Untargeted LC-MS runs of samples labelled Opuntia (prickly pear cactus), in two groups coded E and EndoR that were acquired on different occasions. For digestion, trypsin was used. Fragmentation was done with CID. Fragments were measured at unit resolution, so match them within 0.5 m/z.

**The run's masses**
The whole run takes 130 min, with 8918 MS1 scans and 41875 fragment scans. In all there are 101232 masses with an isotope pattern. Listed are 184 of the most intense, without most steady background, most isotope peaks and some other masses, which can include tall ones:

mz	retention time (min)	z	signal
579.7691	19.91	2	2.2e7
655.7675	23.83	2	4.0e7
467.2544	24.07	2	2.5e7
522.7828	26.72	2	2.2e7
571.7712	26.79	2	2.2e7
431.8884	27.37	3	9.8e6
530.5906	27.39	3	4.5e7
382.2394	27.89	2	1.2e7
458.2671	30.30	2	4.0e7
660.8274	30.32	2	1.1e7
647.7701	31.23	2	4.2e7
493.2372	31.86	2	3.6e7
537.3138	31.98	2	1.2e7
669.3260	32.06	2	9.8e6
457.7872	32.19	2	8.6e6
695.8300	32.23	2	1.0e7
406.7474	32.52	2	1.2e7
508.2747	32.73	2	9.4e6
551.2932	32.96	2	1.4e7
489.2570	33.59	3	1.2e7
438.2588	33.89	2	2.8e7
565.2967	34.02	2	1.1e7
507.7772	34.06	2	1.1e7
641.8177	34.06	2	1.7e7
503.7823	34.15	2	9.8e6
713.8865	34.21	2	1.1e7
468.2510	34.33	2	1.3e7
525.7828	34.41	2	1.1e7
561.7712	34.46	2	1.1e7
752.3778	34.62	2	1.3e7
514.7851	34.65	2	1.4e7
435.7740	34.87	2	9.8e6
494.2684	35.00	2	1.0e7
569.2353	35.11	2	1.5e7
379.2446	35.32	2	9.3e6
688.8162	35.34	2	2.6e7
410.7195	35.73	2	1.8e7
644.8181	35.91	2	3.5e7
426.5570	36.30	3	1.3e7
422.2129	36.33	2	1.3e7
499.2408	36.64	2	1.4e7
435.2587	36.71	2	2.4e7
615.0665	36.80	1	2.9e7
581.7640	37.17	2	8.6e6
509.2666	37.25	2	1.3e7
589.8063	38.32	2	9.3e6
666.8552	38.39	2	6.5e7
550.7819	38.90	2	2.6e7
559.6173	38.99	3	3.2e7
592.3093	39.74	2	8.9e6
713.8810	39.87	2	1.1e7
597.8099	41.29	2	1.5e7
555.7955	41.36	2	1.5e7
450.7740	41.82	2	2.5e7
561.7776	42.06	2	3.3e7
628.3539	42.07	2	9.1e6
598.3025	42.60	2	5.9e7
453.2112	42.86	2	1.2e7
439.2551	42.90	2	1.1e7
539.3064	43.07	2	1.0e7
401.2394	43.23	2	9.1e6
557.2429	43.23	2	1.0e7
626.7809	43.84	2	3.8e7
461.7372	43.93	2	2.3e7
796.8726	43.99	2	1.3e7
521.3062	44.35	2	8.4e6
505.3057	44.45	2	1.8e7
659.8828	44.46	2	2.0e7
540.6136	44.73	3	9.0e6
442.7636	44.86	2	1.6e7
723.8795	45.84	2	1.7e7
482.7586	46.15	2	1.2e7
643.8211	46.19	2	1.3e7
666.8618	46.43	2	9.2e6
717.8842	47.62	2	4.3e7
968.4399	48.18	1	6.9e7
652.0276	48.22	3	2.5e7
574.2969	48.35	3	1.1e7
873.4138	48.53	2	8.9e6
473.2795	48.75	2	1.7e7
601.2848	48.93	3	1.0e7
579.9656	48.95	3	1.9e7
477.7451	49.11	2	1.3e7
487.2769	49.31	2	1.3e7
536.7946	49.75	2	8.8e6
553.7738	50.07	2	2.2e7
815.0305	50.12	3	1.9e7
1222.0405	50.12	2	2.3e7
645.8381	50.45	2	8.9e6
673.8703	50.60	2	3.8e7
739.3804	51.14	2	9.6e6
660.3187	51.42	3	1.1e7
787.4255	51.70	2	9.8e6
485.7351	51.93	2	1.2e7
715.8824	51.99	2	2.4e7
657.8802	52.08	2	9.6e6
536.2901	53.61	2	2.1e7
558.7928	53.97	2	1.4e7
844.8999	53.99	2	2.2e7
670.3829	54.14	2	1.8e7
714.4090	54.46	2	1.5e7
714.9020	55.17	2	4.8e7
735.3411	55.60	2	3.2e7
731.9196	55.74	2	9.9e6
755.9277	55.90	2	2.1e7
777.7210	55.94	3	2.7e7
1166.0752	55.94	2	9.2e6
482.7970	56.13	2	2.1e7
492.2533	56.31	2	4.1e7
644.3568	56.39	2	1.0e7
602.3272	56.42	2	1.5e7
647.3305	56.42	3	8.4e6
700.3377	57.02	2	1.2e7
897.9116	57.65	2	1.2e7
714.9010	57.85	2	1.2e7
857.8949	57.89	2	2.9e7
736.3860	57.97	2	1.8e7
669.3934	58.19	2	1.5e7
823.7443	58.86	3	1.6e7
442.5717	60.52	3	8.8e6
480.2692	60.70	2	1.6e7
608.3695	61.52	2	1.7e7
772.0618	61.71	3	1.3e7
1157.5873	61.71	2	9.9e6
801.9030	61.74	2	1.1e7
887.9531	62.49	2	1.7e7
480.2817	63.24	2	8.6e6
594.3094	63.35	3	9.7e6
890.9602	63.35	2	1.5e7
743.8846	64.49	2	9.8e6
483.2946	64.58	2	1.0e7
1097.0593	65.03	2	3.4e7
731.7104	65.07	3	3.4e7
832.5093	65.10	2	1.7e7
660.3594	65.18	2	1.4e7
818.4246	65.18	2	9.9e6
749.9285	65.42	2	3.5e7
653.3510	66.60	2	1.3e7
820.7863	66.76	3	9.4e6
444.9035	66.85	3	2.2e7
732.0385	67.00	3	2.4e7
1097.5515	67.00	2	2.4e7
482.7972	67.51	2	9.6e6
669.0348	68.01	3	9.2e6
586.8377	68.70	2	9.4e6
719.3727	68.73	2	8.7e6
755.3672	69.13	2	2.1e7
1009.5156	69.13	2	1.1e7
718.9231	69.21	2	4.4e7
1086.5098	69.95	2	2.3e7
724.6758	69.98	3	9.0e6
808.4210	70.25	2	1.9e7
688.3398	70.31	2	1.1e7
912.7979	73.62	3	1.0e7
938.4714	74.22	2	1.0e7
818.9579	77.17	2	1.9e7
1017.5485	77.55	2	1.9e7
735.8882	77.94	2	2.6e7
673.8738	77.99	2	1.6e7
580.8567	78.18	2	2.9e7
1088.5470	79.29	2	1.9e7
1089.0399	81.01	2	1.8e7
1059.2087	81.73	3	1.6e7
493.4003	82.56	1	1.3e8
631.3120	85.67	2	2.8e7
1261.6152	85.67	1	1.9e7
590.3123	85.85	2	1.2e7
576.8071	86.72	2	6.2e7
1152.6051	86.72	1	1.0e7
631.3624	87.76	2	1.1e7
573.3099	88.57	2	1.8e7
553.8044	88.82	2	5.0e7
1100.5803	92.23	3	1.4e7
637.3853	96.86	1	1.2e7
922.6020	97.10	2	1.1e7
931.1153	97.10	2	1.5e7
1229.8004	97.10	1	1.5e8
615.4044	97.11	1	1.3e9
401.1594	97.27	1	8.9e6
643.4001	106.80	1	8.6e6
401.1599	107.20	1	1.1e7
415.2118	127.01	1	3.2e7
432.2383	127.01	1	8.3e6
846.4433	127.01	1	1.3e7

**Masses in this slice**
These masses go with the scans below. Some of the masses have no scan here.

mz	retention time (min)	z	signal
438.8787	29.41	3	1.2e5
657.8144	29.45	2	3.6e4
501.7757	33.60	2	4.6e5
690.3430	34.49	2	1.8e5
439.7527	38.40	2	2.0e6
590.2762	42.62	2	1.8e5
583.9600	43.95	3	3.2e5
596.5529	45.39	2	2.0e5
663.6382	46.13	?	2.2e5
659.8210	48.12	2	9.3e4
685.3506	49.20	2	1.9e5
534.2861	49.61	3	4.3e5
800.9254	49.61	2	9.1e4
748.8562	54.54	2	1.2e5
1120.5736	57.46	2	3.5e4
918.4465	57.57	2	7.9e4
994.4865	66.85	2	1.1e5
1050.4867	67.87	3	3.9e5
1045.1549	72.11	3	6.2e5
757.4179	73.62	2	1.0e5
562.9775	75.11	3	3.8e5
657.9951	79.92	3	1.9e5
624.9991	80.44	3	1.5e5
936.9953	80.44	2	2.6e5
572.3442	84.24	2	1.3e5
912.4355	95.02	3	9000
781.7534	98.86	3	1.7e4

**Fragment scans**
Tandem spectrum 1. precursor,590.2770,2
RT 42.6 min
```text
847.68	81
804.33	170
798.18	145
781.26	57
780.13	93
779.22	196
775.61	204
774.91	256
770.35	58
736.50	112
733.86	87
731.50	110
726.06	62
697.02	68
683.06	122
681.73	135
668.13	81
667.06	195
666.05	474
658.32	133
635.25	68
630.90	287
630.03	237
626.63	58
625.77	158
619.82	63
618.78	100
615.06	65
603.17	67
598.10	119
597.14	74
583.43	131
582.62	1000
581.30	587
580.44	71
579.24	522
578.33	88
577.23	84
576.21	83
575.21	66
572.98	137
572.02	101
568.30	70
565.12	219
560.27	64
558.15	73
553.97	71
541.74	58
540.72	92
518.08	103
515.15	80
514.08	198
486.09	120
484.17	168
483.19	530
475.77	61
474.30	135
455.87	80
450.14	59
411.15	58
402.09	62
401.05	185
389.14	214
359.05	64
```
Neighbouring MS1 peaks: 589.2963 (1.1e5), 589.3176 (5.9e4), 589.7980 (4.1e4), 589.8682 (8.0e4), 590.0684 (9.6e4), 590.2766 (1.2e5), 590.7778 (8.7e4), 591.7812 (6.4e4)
Match: VDWLTDQM(+15.99)R
Estimated probability: 0.99
Annotation: b3 (401.05), b3 isotope (402.09), y3 (450.14), y7++ (483.19), b4 (514.08), b4 isotope (515.15), y8++ (540.72), y4 (565.12), prec-H2O++ (581.30), b5-H2O (597.14), b5 (615.06), y5 (666.05), y5 isotope (667.06), y6 (779.22), y6 isotope (780.13)

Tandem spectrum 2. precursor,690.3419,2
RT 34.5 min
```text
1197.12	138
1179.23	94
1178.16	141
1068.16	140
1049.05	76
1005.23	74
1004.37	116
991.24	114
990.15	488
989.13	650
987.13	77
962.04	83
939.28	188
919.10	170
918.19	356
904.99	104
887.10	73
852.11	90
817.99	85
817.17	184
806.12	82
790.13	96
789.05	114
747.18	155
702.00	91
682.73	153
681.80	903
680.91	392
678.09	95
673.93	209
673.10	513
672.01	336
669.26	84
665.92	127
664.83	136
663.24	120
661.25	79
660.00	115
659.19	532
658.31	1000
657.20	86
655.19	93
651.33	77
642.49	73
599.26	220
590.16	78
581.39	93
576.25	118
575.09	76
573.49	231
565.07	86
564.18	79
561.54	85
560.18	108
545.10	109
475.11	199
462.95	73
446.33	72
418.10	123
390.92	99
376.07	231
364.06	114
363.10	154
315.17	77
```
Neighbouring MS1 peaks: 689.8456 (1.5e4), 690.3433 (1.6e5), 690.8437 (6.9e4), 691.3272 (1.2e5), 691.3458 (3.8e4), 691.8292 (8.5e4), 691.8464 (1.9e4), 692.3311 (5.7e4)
Match: FSGVATDQVVNDK
Estimated probability: 0.99
Annotation: a4 (363.10), y3 (376.07), b4 (390.92), y4 (475.11), b6-H2O (545.10), y11-H2O++ (564.18), b7 (678.09), prec-H2O++ (680.91), y6 (702.00), b8-NH3 (789.05), b8 (806.12), y7 (817.17), y7 isotope (817.99), b9-H2O (887.10), y8 (918.19), y8 isotope (919.10), b10-NH3 (987.13), y9 (989.13), y9 isotope (990.15), b10 (1004.37), b10 isotope (1005.23)

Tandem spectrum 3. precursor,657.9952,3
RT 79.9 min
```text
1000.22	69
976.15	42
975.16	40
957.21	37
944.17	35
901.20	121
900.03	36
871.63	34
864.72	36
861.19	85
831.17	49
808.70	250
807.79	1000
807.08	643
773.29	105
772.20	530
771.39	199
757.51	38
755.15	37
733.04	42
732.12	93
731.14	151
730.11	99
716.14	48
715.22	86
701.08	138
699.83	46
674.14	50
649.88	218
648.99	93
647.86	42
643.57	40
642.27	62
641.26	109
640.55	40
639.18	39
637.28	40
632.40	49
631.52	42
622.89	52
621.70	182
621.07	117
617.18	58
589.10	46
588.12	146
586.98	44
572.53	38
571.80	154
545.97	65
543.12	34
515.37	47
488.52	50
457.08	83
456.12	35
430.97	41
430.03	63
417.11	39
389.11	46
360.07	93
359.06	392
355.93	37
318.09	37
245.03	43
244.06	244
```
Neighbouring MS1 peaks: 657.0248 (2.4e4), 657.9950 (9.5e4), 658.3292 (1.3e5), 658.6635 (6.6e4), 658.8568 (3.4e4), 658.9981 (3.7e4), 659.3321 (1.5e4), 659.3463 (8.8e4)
Match: TENQDAIDAAIVGMLADPK
Estimated probability: 0.99
Annotation: y2 (244.06), y3 (359.06), y3 isotope (360.07), y4 (430.03), b11++ (571.80), b5 (588.12), b5 isotope (589.10), b12++ (621.70), b13++ (649.88), y6 (674.14), b14++ (715.22), y7 (731.14), y7 isotope (732.12), b7 (772.20), b7 isotope (773.29), b16++ (807.79)

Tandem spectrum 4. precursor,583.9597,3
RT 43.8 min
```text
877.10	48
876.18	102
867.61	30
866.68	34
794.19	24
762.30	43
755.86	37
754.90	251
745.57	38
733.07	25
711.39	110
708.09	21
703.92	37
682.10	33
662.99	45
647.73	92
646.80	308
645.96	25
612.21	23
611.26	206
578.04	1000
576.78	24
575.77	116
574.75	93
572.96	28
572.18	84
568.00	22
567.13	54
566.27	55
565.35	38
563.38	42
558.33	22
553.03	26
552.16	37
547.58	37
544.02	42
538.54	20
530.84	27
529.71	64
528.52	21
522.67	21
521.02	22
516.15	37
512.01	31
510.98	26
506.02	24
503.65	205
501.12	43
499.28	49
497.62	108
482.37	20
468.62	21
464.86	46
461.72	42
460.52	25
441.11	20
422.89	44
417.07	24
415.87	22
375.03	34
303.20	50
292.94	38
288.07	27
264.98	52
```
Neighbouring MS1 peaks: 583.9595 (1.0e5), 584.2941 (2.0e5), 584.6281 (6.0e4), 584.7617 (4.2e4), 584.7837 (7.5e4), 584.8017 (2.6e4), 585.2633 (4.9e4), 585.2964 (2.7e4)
Match: QISEAYDVLSDPQ(+0.98)KR
Estimated probability: 0.80
Close rivals: something unlisted, probability 0.20
Annotation: prec-H2O+++ (578.04), y11++ (646.80), y12++ (711.39), y13++ (754.90)

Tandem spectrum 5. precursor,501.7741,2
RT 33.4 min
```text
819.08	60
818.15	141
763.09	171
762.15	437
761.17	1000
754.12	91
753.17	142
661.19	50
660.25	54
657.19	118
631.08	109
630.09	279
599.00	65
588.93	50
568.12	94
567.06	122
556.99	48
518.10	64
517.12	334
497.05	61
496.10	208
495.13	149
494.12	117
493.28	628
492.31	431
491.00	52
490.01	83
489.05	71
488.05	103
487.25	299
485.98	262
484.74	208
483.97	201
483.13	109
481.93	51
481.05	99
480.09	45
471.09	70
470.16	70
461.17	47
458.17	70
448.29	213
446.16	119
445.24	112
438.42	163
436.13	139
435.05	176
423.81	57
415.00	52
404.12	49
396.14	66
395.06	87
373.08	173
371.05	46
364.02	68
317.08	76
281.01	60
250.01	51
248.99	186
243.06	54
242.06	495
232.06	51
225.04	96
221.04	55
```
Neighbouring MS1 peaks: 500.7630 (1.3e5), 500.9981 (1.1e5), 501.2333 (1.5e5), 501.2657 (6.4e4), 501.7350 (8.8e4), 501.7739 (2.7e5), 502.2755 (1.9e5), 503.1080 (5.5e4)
Match: IQMIAEAAR
Estimated probability: 0.99
Annotation: b2-NH3 (225.04), b2 (242.06), y3 (317.08), b3 (373.08), y8++ (445.24), y4 (446.16), a4 (458.17), b4 (485.98), prec-H2O++ (492.31), y5 (517.12), y5 isotope (518.10), y6 (630.09), y6 isotope (631.08), y7 (761.17), y7 isotope (762.15)

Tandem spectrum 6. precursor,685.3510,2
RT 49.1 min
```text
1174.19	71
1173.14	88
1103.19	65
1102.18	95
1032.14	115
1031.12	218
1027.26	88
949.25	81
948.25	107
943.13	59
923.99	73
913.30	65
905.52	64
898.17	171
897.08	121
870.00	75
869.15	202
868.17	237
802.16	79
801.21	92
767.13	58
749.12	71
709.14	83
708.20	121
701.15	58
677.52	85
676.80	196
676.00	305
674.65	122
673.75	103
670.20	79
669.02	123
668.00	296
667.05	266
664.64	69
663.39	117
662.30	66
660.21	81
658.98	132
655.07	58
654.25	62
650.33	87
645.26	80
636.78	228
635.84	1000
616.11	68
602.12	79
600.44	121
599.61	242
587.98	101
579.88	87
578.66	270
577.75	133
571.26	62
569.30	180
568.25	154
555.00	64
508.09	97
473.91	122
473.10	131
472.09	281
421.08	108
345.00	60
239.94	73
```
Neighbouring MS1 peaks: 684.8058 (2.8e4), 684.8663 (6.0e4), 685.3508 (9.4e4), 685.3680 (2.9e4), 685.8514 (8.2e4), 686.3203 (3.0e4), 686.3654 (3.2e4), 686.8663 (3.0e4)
Match: VPAAYC(+57.02)SIYGIR
Estimated probability: 0.99
Annotation: a3 (239.94), y3 (345.00), y4 (508.09), y11++ (635.84), b6 (662.30), prec-H2O++ (676.00), y6 (708.20), b7 (749.12), y7 (868.17), y8 (1031.12), y8 isotope (1032.14), y9 (1102.18), y9 isotope (1103.19), y10 (1173.14), y10 isotope (1174.19)

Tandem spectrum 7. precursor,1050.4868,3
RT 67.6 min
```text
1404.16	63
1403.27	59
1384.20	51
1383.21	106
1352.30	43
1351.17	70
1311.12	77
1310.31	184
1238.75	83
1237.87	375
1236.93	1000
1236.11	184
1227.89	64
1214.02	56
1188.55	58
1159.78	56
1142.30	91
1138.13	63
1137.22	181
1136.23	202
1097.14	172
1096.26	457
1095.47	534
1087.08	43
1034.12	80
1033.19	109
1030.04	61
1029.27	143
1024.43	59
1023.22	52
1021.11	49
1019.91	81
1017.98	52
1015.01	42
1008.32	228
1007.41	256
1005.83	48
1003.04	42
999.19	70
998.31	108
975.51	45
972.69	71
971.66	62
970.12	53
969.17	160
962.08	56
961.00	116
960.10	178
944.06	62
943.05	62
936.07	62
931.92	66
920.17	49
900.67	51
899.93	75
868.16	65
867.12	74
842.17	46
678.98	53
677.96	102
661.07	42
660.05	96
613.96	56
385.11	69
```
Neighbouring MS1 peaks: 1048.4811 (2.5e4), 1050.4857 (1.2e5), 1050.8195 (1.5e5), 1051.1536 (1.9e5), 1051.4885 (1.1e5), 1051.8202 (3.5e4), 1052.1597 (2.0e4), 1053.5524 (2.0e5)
Match: SGAEWM(+15.99)PGQPRPPYLDGSAPGDYGFDPLR
Estimated probability: 0.90
Annotation: y3 (385.11), b6-H2O (660.05), b6-H2O isotope (661.07), b6 (677.96), b6 isotope (678.98), b15++ (842.17), y7 (867.12), b16++ (899.93), y17++ (920.17), b9-NH3 (943.05), b9 (960.10), b9 isotope (961.00), y18++ (969.17), b18++ (971.66), b19-H2O++ (998.31), b19++ (1007.41), a10 (1029.27), y20++ (1095.47), y10 (1136.23), y10 isotope (1137.22), b22++ (1142.30), y23++ (1236.93), b12 (1310.31), b12 isotope (1311.12), b26++ (1383.21)

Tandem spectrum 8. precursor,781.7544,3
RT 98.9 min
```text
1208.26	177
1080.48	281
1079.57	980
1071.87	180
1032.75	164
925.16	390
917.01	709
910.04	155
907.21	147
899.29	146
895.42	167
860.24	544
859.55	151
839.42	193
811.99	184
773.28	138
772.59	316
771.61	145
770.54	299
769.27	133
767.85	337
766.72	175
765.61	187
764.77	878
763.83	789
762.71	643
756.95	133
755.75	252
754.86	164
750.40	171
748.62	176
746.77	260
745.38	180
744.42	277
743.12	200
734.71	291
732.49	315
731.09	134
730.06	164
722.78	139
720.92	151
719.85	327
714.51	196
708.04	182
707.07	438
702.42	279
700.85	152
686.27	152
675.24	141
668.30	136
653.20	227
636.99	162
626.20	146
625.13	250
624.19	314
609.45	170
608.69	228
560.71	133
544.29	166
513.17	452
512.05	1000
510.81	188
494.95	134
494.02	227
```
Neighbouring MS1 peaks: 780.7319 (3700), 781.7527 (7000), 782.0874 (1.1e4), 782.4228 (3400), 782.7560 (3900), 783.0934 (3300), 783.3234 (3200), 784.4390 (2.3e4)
Match: no peptide assigned

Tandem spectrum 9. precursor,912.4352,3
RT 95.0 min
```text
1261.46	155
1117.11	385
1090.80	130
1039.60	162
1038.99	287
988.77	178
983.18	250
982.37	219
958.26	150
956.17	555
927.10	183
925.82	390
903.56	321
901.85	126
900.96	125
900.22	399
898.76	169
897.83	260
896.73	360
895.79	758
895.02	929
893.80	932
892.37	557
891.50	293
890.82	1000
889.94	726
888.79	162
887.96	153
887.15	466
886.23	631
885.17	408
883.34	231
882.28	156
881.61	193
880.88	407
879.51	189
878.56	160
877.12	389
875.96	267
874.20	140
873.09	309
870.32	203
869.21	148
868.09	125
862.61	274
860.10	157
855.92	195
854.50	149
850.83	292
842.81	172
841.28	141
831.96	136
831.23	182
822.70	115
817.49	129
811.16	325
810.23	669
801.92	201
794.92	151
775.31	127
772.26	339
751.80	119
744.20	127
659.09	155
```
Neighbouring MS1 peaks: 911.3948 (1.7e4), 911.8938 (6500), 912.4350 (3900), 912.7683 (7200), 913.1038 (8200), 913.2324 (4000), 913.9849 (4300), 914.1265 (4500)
Match: (+42.01)-MESIGVLLAC(+57.02)PM(+15.99)NPYLEDQLNNR
Estimated probability: 0.90
Annotation: b6 (659.09), b7 (772.26), y13++ (810.23), b8 (885.17), y14++ (890.82), y15++ (925.82), b9 (956.17), y16++ (982.37), b17++ (988.77), y17++ (1038.99), y19++ (1117.11), y10 (1261.46)

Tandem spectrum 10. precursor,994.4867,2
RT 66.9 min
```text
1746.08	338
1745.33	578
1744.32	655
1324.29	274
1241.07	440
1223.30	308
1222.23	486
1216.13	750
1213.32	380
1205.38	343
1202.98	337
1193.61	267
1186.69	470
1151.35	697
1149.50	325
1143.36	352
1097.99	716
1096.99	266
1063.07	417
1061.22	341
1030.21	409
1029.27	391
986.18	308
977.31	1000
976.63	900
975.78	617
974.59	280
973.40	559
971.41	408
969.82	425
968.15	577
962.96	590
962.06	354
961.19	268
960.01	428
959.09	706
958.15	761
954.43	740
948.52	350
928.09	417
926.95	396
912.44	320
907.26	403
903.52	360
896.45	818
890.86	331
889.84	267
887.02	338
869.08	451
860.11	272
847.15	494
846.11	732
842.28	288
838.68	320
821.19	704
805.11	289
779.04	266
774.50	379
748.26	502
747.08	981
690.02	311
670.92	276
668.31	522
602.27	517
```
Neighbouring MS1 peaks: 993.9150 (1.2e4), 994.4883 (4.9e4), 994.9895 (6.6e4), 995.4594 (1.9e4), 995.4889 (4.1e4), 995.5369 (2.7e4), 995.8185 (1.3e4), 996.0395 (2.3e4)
Match: TENQDAIDAAIVGM(+15.99)LADPK
Estimated probability: 0.90
Annotation: y6 (690.02), y7 (747.08), y7 isotope (748.26), y8 (846.11), y8 isotope (847.15), b8-H2O (869.08), b8 (887.02), b9 (958.15), b10 (1029.27), y10 (1030.21), y12 (1216.13), b17 (1744.32), b17 isotope (1745.33)

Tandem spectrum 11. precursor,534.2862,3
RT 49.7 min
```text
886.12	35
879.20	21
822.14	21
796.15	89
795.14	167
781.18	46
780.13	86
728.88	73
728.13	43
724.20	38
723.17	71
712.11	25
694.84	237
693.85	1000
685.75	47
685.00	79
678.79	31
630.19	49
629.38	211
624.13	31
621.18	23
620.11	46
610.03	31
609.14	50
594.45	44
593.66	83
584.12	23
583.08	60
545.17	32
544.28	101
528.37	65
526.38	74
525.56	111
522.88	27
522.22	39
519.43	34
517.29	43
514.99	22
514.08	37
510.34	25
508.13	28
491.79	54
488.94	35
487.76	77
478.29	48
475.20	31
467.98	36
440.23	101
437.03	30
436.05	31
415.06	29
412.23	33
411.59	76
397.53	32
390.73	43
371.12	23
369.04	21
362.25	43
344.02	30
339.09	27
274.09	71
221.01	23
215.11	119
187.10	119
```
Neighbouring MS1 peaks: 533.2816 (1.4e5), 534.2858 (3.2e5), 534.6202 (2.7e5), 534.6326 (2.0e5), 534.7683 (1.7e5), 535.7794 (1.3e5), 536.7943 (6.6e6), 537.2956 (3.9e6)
Match: TLEAVLNHVNTYAR
Estimated probability: 0.99
Annotation: a2 (187.10), b2 (215.11), b8++ (440.23), y4 (510.34), y9++ (544.28), y10++ (593.66), y11++ (629.38), y12++ (693.85)

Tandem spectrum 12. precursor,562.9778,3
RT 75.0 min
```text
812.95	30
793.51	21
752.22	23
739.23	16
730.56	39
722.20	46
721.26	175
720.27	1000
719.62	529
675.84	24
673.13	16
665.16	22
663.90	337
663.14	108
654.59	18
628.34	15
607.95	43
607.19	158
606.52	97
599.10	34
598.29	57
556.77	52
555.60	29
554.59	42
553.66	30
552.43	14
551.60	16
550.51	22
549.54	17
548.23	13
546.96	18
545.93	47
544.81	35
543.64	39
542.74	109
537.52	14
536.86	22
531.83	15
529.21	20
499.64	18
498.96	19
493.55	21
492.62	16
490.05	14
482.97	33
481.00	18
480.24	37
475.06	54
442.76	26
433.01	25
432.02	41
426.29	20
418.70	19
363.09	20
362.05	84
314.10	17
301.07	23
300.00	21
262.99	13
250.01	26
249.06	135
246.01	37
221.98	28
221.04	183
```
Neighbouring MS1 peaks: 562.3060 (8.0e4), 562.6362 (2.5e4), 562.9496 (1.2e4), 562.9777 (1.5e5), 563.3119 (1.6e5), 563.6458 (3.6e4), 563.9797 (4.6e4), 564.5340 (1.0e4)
Match: TFLLQSLSSLVHDAR
Estimated probability: 0.99
Annotation: a2 (221.04), y2 (246.01), b2 (249.06), b3 (362.05), b3 isotope (363.09), b4 (475.06), y10++ (542.74), y11++ (607.19), y12++ (663.14), b12++ (663.90), y13++ (720.27), y14++ (793.51)

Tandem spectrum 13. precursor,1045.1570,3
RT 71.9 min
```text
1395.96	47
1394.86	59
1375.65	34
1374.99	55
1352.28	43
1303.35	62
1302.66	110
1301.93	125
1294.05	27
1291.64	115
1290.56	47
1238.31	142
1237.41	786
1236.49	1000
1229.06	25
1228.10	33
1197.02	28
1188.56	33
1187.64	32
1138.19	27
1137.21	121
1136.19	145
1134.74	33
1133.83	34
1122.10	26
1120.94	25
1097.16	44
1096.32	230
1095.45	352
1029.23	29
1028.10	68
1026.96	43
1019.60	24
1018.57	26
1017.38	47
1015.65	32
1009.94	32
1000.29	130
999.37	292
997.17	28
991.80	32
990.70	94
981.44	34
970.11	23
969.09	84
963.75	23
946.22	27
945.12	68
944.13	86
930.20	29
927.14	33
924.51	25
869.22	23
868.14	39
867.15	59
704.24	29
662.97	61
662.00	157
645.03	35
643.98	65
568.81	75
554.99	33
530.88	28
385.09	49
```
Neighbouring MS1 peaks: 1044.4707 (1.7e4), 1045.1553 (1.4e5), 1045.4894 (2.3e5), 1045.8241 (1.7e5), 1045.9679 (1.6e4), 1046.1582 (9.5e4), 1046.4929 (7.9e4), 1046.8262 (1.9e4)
Against scan 7, this peptide measures about 15.99 Da lighter. Shared peaks include that scan's y3, y7, y10, y18++, y20++ and y23++. Moved by the same mass, divided by the ion's charge: scan 7's b6 to 662.00, b9 to 944.13, b18++ to 963.75, b19++ to 999.37, b22++ to 1133.83.
Match: SGAEWMPGQPRPPYLDGSAPGDYGFDPLR
Estimated probability: 0.90
Annotation: y3 (385.09), b5 (530.88), b6 (662.00), b6 isotope (662.97), y6 (704.24), y7 (867.15), y7 isotope (868.14), b9-NH3 (927.14), b9 (944.13), b18++ (963.75), y18++ (969.09), b19-NH3++ or b19-H2O++ (990.70), b19++ (999.37), y20++ (1095.45), b22++ (1133.83), y10 (1136.19), y10 isotope (1137.21), y23++ (1236.49), y24++ (1301.93), b26++ (1374.99), y25++ (1394.86)

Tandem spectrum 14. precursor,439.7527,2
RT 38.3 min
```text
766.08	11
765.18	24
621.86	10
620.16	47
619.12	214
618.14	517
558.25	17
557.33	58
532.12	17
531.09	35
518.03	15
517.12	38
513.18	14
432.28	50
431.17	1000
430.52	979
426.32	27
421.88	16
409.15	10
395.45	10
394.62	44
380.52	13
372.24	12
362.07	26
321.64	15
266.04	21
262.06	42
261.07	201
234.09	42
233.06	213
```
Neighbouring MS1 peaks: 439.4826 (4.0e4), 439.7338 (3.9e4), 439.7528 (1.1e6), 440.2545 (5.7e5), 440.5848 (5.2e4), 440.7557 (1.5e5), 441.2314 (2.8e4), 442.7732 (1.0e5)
Match: none found

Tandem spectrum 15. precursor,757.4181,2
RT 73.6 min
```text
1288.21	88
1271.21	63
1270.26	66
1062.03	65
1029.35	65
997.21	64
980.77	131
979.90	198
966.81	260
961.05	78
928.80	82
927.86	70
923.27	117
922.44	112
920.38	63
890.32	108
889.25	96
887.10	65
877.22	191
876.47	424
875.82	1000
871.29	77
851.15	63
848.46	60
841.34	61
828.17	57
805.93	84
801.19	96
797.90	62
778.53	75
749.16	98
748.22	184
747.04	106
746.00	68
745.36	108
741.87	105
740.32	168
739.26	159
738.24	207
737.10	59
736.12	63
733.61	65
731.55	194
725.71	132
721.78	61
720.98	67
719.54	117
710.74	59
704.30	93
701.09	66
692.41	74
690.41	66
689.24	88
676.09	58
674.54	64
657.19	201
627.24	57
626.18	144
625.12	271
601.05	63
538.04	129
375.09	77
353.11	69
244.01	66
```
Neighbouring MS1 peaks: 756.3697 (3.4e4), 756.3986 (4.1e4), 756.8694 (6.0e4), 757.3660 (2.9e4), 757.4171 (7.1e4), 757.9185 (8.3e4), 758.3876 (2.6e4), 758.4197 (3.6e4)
Match: LLASYDILSYSLR
Estimated probability: 0.99
Annotation: y3 (375.09), y4 (538.04), y5 (625.12), y5 isotope (626.18), y6 (738.24), prec-H2O++ (748.22), b8-H2O (871.29), b8 (889.25)

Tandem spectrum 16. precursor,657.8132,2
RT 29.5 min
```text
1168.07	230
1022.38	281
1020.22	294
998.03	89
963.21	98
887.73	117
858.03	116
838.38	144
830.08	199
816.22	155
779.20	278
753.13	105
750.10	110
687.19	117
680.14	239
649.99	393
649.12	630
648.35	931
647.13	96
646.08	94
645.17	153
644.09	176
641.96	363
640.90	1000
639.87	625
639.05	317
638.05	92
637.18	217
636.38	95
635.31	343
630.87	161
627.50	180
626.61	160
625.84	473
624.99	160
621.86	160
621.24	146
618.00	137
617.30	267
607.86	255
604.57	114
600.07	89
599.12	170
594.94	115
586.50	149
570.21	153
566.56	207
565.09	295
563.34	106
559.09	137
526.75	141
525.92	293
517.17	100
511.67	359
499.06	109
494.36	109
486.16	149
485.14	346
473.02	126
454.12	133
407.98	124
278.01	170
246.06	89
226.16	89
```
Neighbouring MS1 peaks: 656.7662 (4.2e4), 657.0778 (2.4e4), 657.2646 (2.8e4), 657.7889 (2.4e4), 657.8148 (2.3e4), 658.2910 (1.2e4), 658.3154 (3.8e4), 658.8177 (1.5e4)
Match: YEDKVDAFAEK
Estimated probability: 0.99
Annotation: b3 (407.98), y8++ (454.12), y9++ (511.67), y5 (565.09), b5 (635.31), b5 isotope (636.38), prec-H2O++ (648.35), y6 (680.14), b6 (750.10), y7 (779.20), y9 (1022.38)

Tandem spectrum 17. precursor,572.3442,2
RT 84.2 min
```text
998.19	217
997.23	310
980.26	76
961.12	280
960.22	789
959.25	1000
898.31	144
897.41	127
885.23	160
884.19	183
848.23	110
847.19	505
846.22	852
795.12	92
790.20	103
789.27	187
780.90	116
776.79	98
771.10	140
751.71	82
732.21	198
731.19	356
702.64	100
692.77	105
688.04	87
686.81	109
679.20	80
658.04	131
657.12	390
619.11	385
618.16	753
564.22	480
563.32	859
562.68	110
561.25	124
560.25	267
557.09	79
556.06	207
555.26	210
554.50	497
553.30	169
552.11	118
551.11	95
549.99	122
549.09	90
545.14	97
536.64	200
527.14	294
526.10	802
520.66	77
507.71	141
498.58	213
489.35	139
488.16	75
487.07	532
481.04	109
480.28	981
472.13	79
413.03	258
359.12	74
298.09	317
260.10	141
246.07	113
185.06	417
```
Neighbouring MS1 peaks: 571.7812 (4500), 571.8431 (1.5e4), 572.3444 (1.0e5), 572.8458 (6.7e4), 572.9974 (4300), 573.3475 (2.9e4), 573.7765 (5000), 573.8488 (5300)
Match: ALLDIMNILK
Estimated probability: 0.99
Annotation: b2 (185.06), y2 (260.10), b3 (298.09), b4 (413.03), y8++ (480.28), y4 (487.07), y4 isotope (488.16), b5 (526.10), b5 isotope (527.14), y9++ (536.64), prec-H2O++ (563.32), y5 (618.16), y5 isotope (619.11), b6 (657.12), b6 isotope (658.04), y6 (731.19), y6 isotope (732.21), b7 (771.10), y7 (846.22), y7 isotope (847.19), b8 (884.19), y8 (959.25), b9-NH3 (980.26), b9 (997.23), b9 isotope (998.19)

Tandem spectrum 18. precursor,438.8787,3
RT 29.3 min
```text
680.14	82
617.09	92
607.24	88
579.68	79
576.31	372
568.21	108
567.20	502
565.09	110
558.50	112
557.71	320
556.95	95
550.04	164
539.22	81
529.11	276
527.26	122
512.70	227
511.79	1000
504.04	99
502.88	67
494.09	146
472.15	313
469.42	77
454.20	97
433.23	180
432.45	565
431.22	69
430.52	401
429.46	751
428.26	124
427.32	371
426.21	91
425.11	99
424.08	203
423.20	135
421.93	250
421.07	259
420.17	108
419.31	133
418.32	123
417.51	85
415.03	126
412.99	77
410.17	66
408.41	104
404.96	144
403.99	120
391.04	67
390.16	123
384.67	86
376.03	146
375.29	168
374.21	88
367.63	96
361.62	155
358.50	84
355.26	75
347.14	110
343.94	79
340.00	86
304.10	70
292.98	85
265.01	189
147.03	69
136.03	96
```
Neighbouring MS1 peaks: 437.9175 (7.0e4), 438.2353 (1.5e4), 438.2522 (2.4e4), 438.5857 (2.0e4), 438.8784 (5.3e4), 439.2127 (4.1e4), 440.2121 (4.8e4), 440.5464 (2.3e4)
Match: YEDKVDAFAEK
Estimated probability: 0.99
Annotation: immonium Y (136.03), y1 (147.03), b2 (292.98), y3 (347.14), y7++ or b3-H2O (390.16), y8++ (454.20), y4 (494.09), y9-H2O++ (502.88), y9++ (511.79), y10++ (576.31)

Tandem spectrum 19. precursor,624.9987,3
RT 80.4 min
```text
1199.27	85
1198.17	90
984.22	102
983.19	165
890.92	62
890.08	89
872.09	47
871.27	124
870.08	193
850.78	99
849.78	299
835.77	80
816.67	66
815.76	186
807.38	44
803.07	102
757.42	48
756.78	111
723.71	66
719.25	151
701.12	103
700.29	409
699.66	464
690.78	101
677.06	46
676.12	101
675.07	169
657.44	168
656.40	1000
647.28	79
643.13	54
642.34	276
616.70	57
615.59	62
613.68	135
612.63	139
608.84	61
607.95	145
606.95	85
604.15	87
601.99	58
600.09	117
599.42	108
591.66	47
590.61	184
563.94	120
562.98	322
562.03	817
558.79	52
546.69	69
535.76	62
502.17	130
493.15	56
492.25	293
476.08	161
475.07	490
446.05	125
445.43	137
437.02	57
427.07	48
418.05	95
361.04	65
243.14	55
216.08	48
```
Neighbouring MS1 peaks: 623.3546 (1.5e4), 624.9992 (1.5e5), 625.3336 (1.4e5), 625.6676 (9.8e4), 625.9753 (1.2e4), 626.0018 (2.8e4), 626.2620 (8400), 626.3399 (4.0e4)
Match: LEALSDQIISQISGGWR
Estimated probability: 0.99
Annotation: b2 (243.14), y2 (361.04), y3 (418.05), b4 (427.07), y8++ (445.43), y4 (475.07), y4 isotope (476.08), b9++ (492.25), y9++ (502.17), b10++ (535.76), y10++ (558.79), y5 (562.03), y5 isotope (562.98), b11-H2O++ (590.61), b11++ (600.09), b12-H2O++ (647.28), b12++ (656.40), y6 (675.07), b13-H2O++ (690.78), b13++ (699.66), b14-H2O++ (719.25), y13++ (723.71), b15++ (756.78), y7 (803.07), y15++ (815.76), b16++ (849.78), b8 (870.08), b8 isotope (871.27), y8 (890.08), y8 isotope (890.92), b9 (983.19), b9 isotope (984.22)

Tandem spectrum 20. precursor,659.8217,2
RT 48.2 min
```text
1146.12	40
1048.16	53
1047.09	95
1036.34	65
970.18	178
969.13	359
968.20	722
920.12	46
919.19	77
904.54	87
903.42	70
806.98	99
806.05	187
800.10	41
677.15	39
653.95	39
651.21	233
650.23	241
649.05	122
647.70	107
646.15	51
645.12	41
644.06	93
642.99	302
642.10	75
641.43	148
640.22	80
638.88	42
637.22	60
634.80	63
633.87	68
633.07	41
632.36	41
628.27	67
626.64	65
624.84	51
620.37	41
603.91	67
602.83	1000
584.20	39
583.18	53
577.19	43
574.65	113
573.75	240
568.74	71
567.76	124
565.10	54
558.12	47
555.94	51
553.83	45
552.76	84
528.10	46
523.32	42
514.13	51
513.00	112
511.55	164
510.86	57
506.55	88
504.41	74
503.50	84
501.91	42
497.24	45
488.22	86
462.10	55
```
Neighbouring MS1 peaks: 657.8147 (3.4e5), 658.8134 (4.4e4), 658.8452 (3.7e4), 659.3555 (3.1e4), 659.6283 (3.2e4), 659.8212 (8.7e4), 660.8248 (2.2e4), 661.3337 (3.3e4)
Match: TAVQIYSDYMK
Estimated probability: 0.98
Annotation: b5 (513.00), b5 isotope (514.13), y4 (555.94), y9++ (573.75), y5 (642.99), y5 isotope (644.06), y6 (806.05), y6 isotope (806.98), y7 (919.19), y7 isotope (920.12), y8 (1047.09), y8 isotope (1048.16)

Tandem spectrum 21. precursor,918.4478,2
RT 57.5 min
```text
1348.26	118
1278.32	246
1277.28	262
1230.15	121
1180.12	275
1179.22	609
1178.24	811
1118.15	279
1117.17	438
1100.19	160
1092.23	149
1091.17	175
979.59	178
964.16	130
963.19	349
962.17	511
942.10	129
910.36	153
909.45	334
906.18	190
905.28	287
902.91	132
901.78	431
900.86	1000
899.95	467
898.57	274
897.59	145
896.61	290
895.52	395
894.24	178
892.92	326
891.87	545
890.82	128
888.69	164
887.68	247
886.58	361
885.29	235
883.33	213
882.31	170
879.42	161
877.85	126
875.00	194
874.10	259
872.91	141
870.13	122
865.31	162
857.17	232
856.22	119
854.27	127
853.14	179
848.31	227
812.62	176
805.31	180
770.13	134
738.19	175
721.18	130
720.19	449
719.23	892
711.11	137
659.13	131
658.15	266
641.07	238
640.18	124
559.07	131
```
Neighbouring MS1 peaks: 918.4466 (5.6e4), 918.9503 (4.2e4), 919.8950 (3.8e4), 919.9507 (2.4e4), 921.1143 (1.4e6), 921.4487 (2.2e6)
Match: MENLAVSEGGEPSFAGLK
Estimated probability: 0.99
Annotation: b5 (559.07), b6-H2O (640.18), b6-NH3 (641.07), b6 (658.15), b6 isotope (659.13), y7 (719.23), y7 isotope (720.19), y8 (848.31), b8-H2O (856.22), b8-NH3 (857.17), b8 (874.10), y9 (905.28), y9 isotope (906.18), prec-H2O++ (909.45), y10 (962.17), y10 isotope (963.19), y11 (1091.17), y11 isotope (1092.23), b11-NH3 (1100.19), b11 (1117.17), b11 isotope (1118.15), y12 (1178.24), y12 isotope (1179.22), y13 (1277.28), y13 isotope (1278.32), y14 (1348.26)

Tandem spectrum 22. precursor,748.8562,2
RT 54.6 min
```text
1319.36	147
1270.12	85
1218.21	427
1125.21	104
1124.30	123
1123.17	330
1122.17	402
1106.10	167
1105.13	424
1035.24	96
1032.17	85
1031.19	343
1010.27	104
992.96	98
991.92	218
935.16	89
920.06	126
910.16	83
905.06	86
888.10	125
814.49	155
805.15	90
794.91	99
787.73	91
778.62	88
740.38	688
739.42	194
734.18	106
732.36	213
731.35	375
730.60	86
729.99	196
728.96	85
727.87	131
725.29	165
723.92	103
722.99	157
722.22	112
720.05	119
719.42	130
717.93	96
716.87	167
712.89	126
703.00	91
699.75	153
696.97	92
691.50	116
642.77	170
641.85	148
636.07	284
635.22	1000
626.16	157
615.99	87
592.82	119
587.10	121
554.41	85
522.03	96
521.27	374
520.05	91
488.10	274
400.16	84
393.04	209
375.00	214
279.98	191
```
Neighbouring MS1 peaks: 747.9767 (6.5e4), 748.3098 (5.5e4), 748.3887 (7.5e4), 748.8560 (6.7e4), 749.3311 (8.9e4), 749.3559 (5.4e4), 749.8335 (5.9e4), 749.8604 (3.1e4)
Match: NLFSDM(+15.99)GEVLEAR
Estimated probability: 0.99
Annotation: y3 or b3 (375.00), y4 (488.10), y5 (587.10), y11++ (635.22), b8 (910.16), y9 (1035.24), y10 (1122.17), y10 isotope (1123.17)

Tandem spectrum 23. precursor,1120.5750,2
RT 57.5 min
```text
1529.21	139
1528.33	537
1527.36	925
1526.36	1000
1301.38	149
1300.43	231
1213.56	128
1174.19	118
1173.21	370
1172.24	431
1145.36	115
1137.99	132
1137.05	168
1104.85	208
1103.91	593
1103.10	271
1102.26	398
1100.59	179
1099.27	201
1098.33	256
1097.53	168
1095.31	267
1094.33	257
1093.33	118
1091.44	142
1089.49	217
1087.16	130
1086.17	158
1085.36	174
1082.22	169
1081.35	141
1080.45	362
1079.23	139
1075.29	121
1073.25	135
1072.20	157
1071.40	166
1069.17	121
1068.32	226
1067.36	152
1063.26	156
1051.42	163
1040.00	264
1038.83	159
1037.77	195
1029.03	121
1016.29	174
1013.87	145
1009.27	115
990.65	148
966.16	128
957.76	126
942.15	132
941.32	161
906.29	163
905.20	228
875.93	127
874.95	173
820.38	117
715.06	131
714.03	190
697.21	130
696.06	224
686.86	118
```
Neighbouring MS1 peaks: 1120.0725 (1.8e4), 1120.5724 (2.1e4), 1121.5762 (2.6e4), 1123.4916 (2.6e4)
Match: EQTIEIPEQPAVTTDNVSIR
Estimated probability: 0.90
Annotation: b6-H2O (696.06), b6 (714.03), y15++ (820.38), y8 (905.20), y8 isotope (906.29), y17++ (941.32), b9 (1068.32), b9 isotope (1069.17), y10 (1075.29), y11 (1172.24), y11 isotope (1173.21), y12 (1300.43), y12 isotope (1301.38), y14 (1526.36), y14 isotope (1527.36)

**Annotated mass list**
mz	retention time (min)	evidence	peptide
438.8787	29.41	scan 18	YEDKVDAFAEK
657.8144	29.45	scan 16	YEDKVDAFAEK
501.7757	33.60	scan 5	IQMIAEAAR
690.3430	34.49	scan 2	FSGVATDQVVNDK
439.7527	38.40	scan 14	unassigned
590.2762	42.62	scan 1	VDWLTDQM(+15.99)R
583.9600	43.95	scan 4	QISEAYDVLSDPQ(+0.98)KR (uncertain)
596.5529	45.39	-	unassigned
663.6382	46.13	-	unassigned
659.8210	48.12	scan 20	TAVQIYSDYMK
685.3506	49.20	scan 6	VPAAYC(+57.02)SIYGIR
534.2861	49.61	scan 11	TLEAVLNHVNTYAR
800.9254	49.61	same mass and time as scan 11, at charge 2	TLEAVLNHVNTYAR
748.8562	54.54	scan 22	NLFSDM(+15.99)GEVLEAR
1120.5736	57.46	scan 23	EQTIEIPEQPAVTTDNVSIR
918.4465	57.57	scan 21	MENLAVSEGGEPSFAGLK
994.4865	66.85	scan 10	TENQDAIDAAIVGM(+15.99)LADPK
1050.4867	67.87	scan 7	SGAEWM(+15.99)PGQPRPPYLDGSAPGDYGFDPLR
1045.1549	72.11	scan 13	SGAEWMPGQPRPPYLDGSAPGDYGFDPLR
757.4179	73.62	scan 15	LLASYDILSYSLR
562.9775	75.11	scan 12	TFLLQSLSSLVHDAR
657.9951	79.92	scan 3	TENQDAIDAAIVGMLADPK
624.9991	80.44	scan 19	LEALSDQIISQISGGWR
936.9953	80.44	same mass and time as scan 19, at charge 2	LEALSDQIISQISGGWR
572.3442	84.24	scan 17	ALLDIMNILK
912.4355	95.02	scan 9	(+42.01)-MESIGVLLAC(+57.02)PM(+15.99)NPYLEDQLNNR
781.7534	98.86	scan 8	unassigned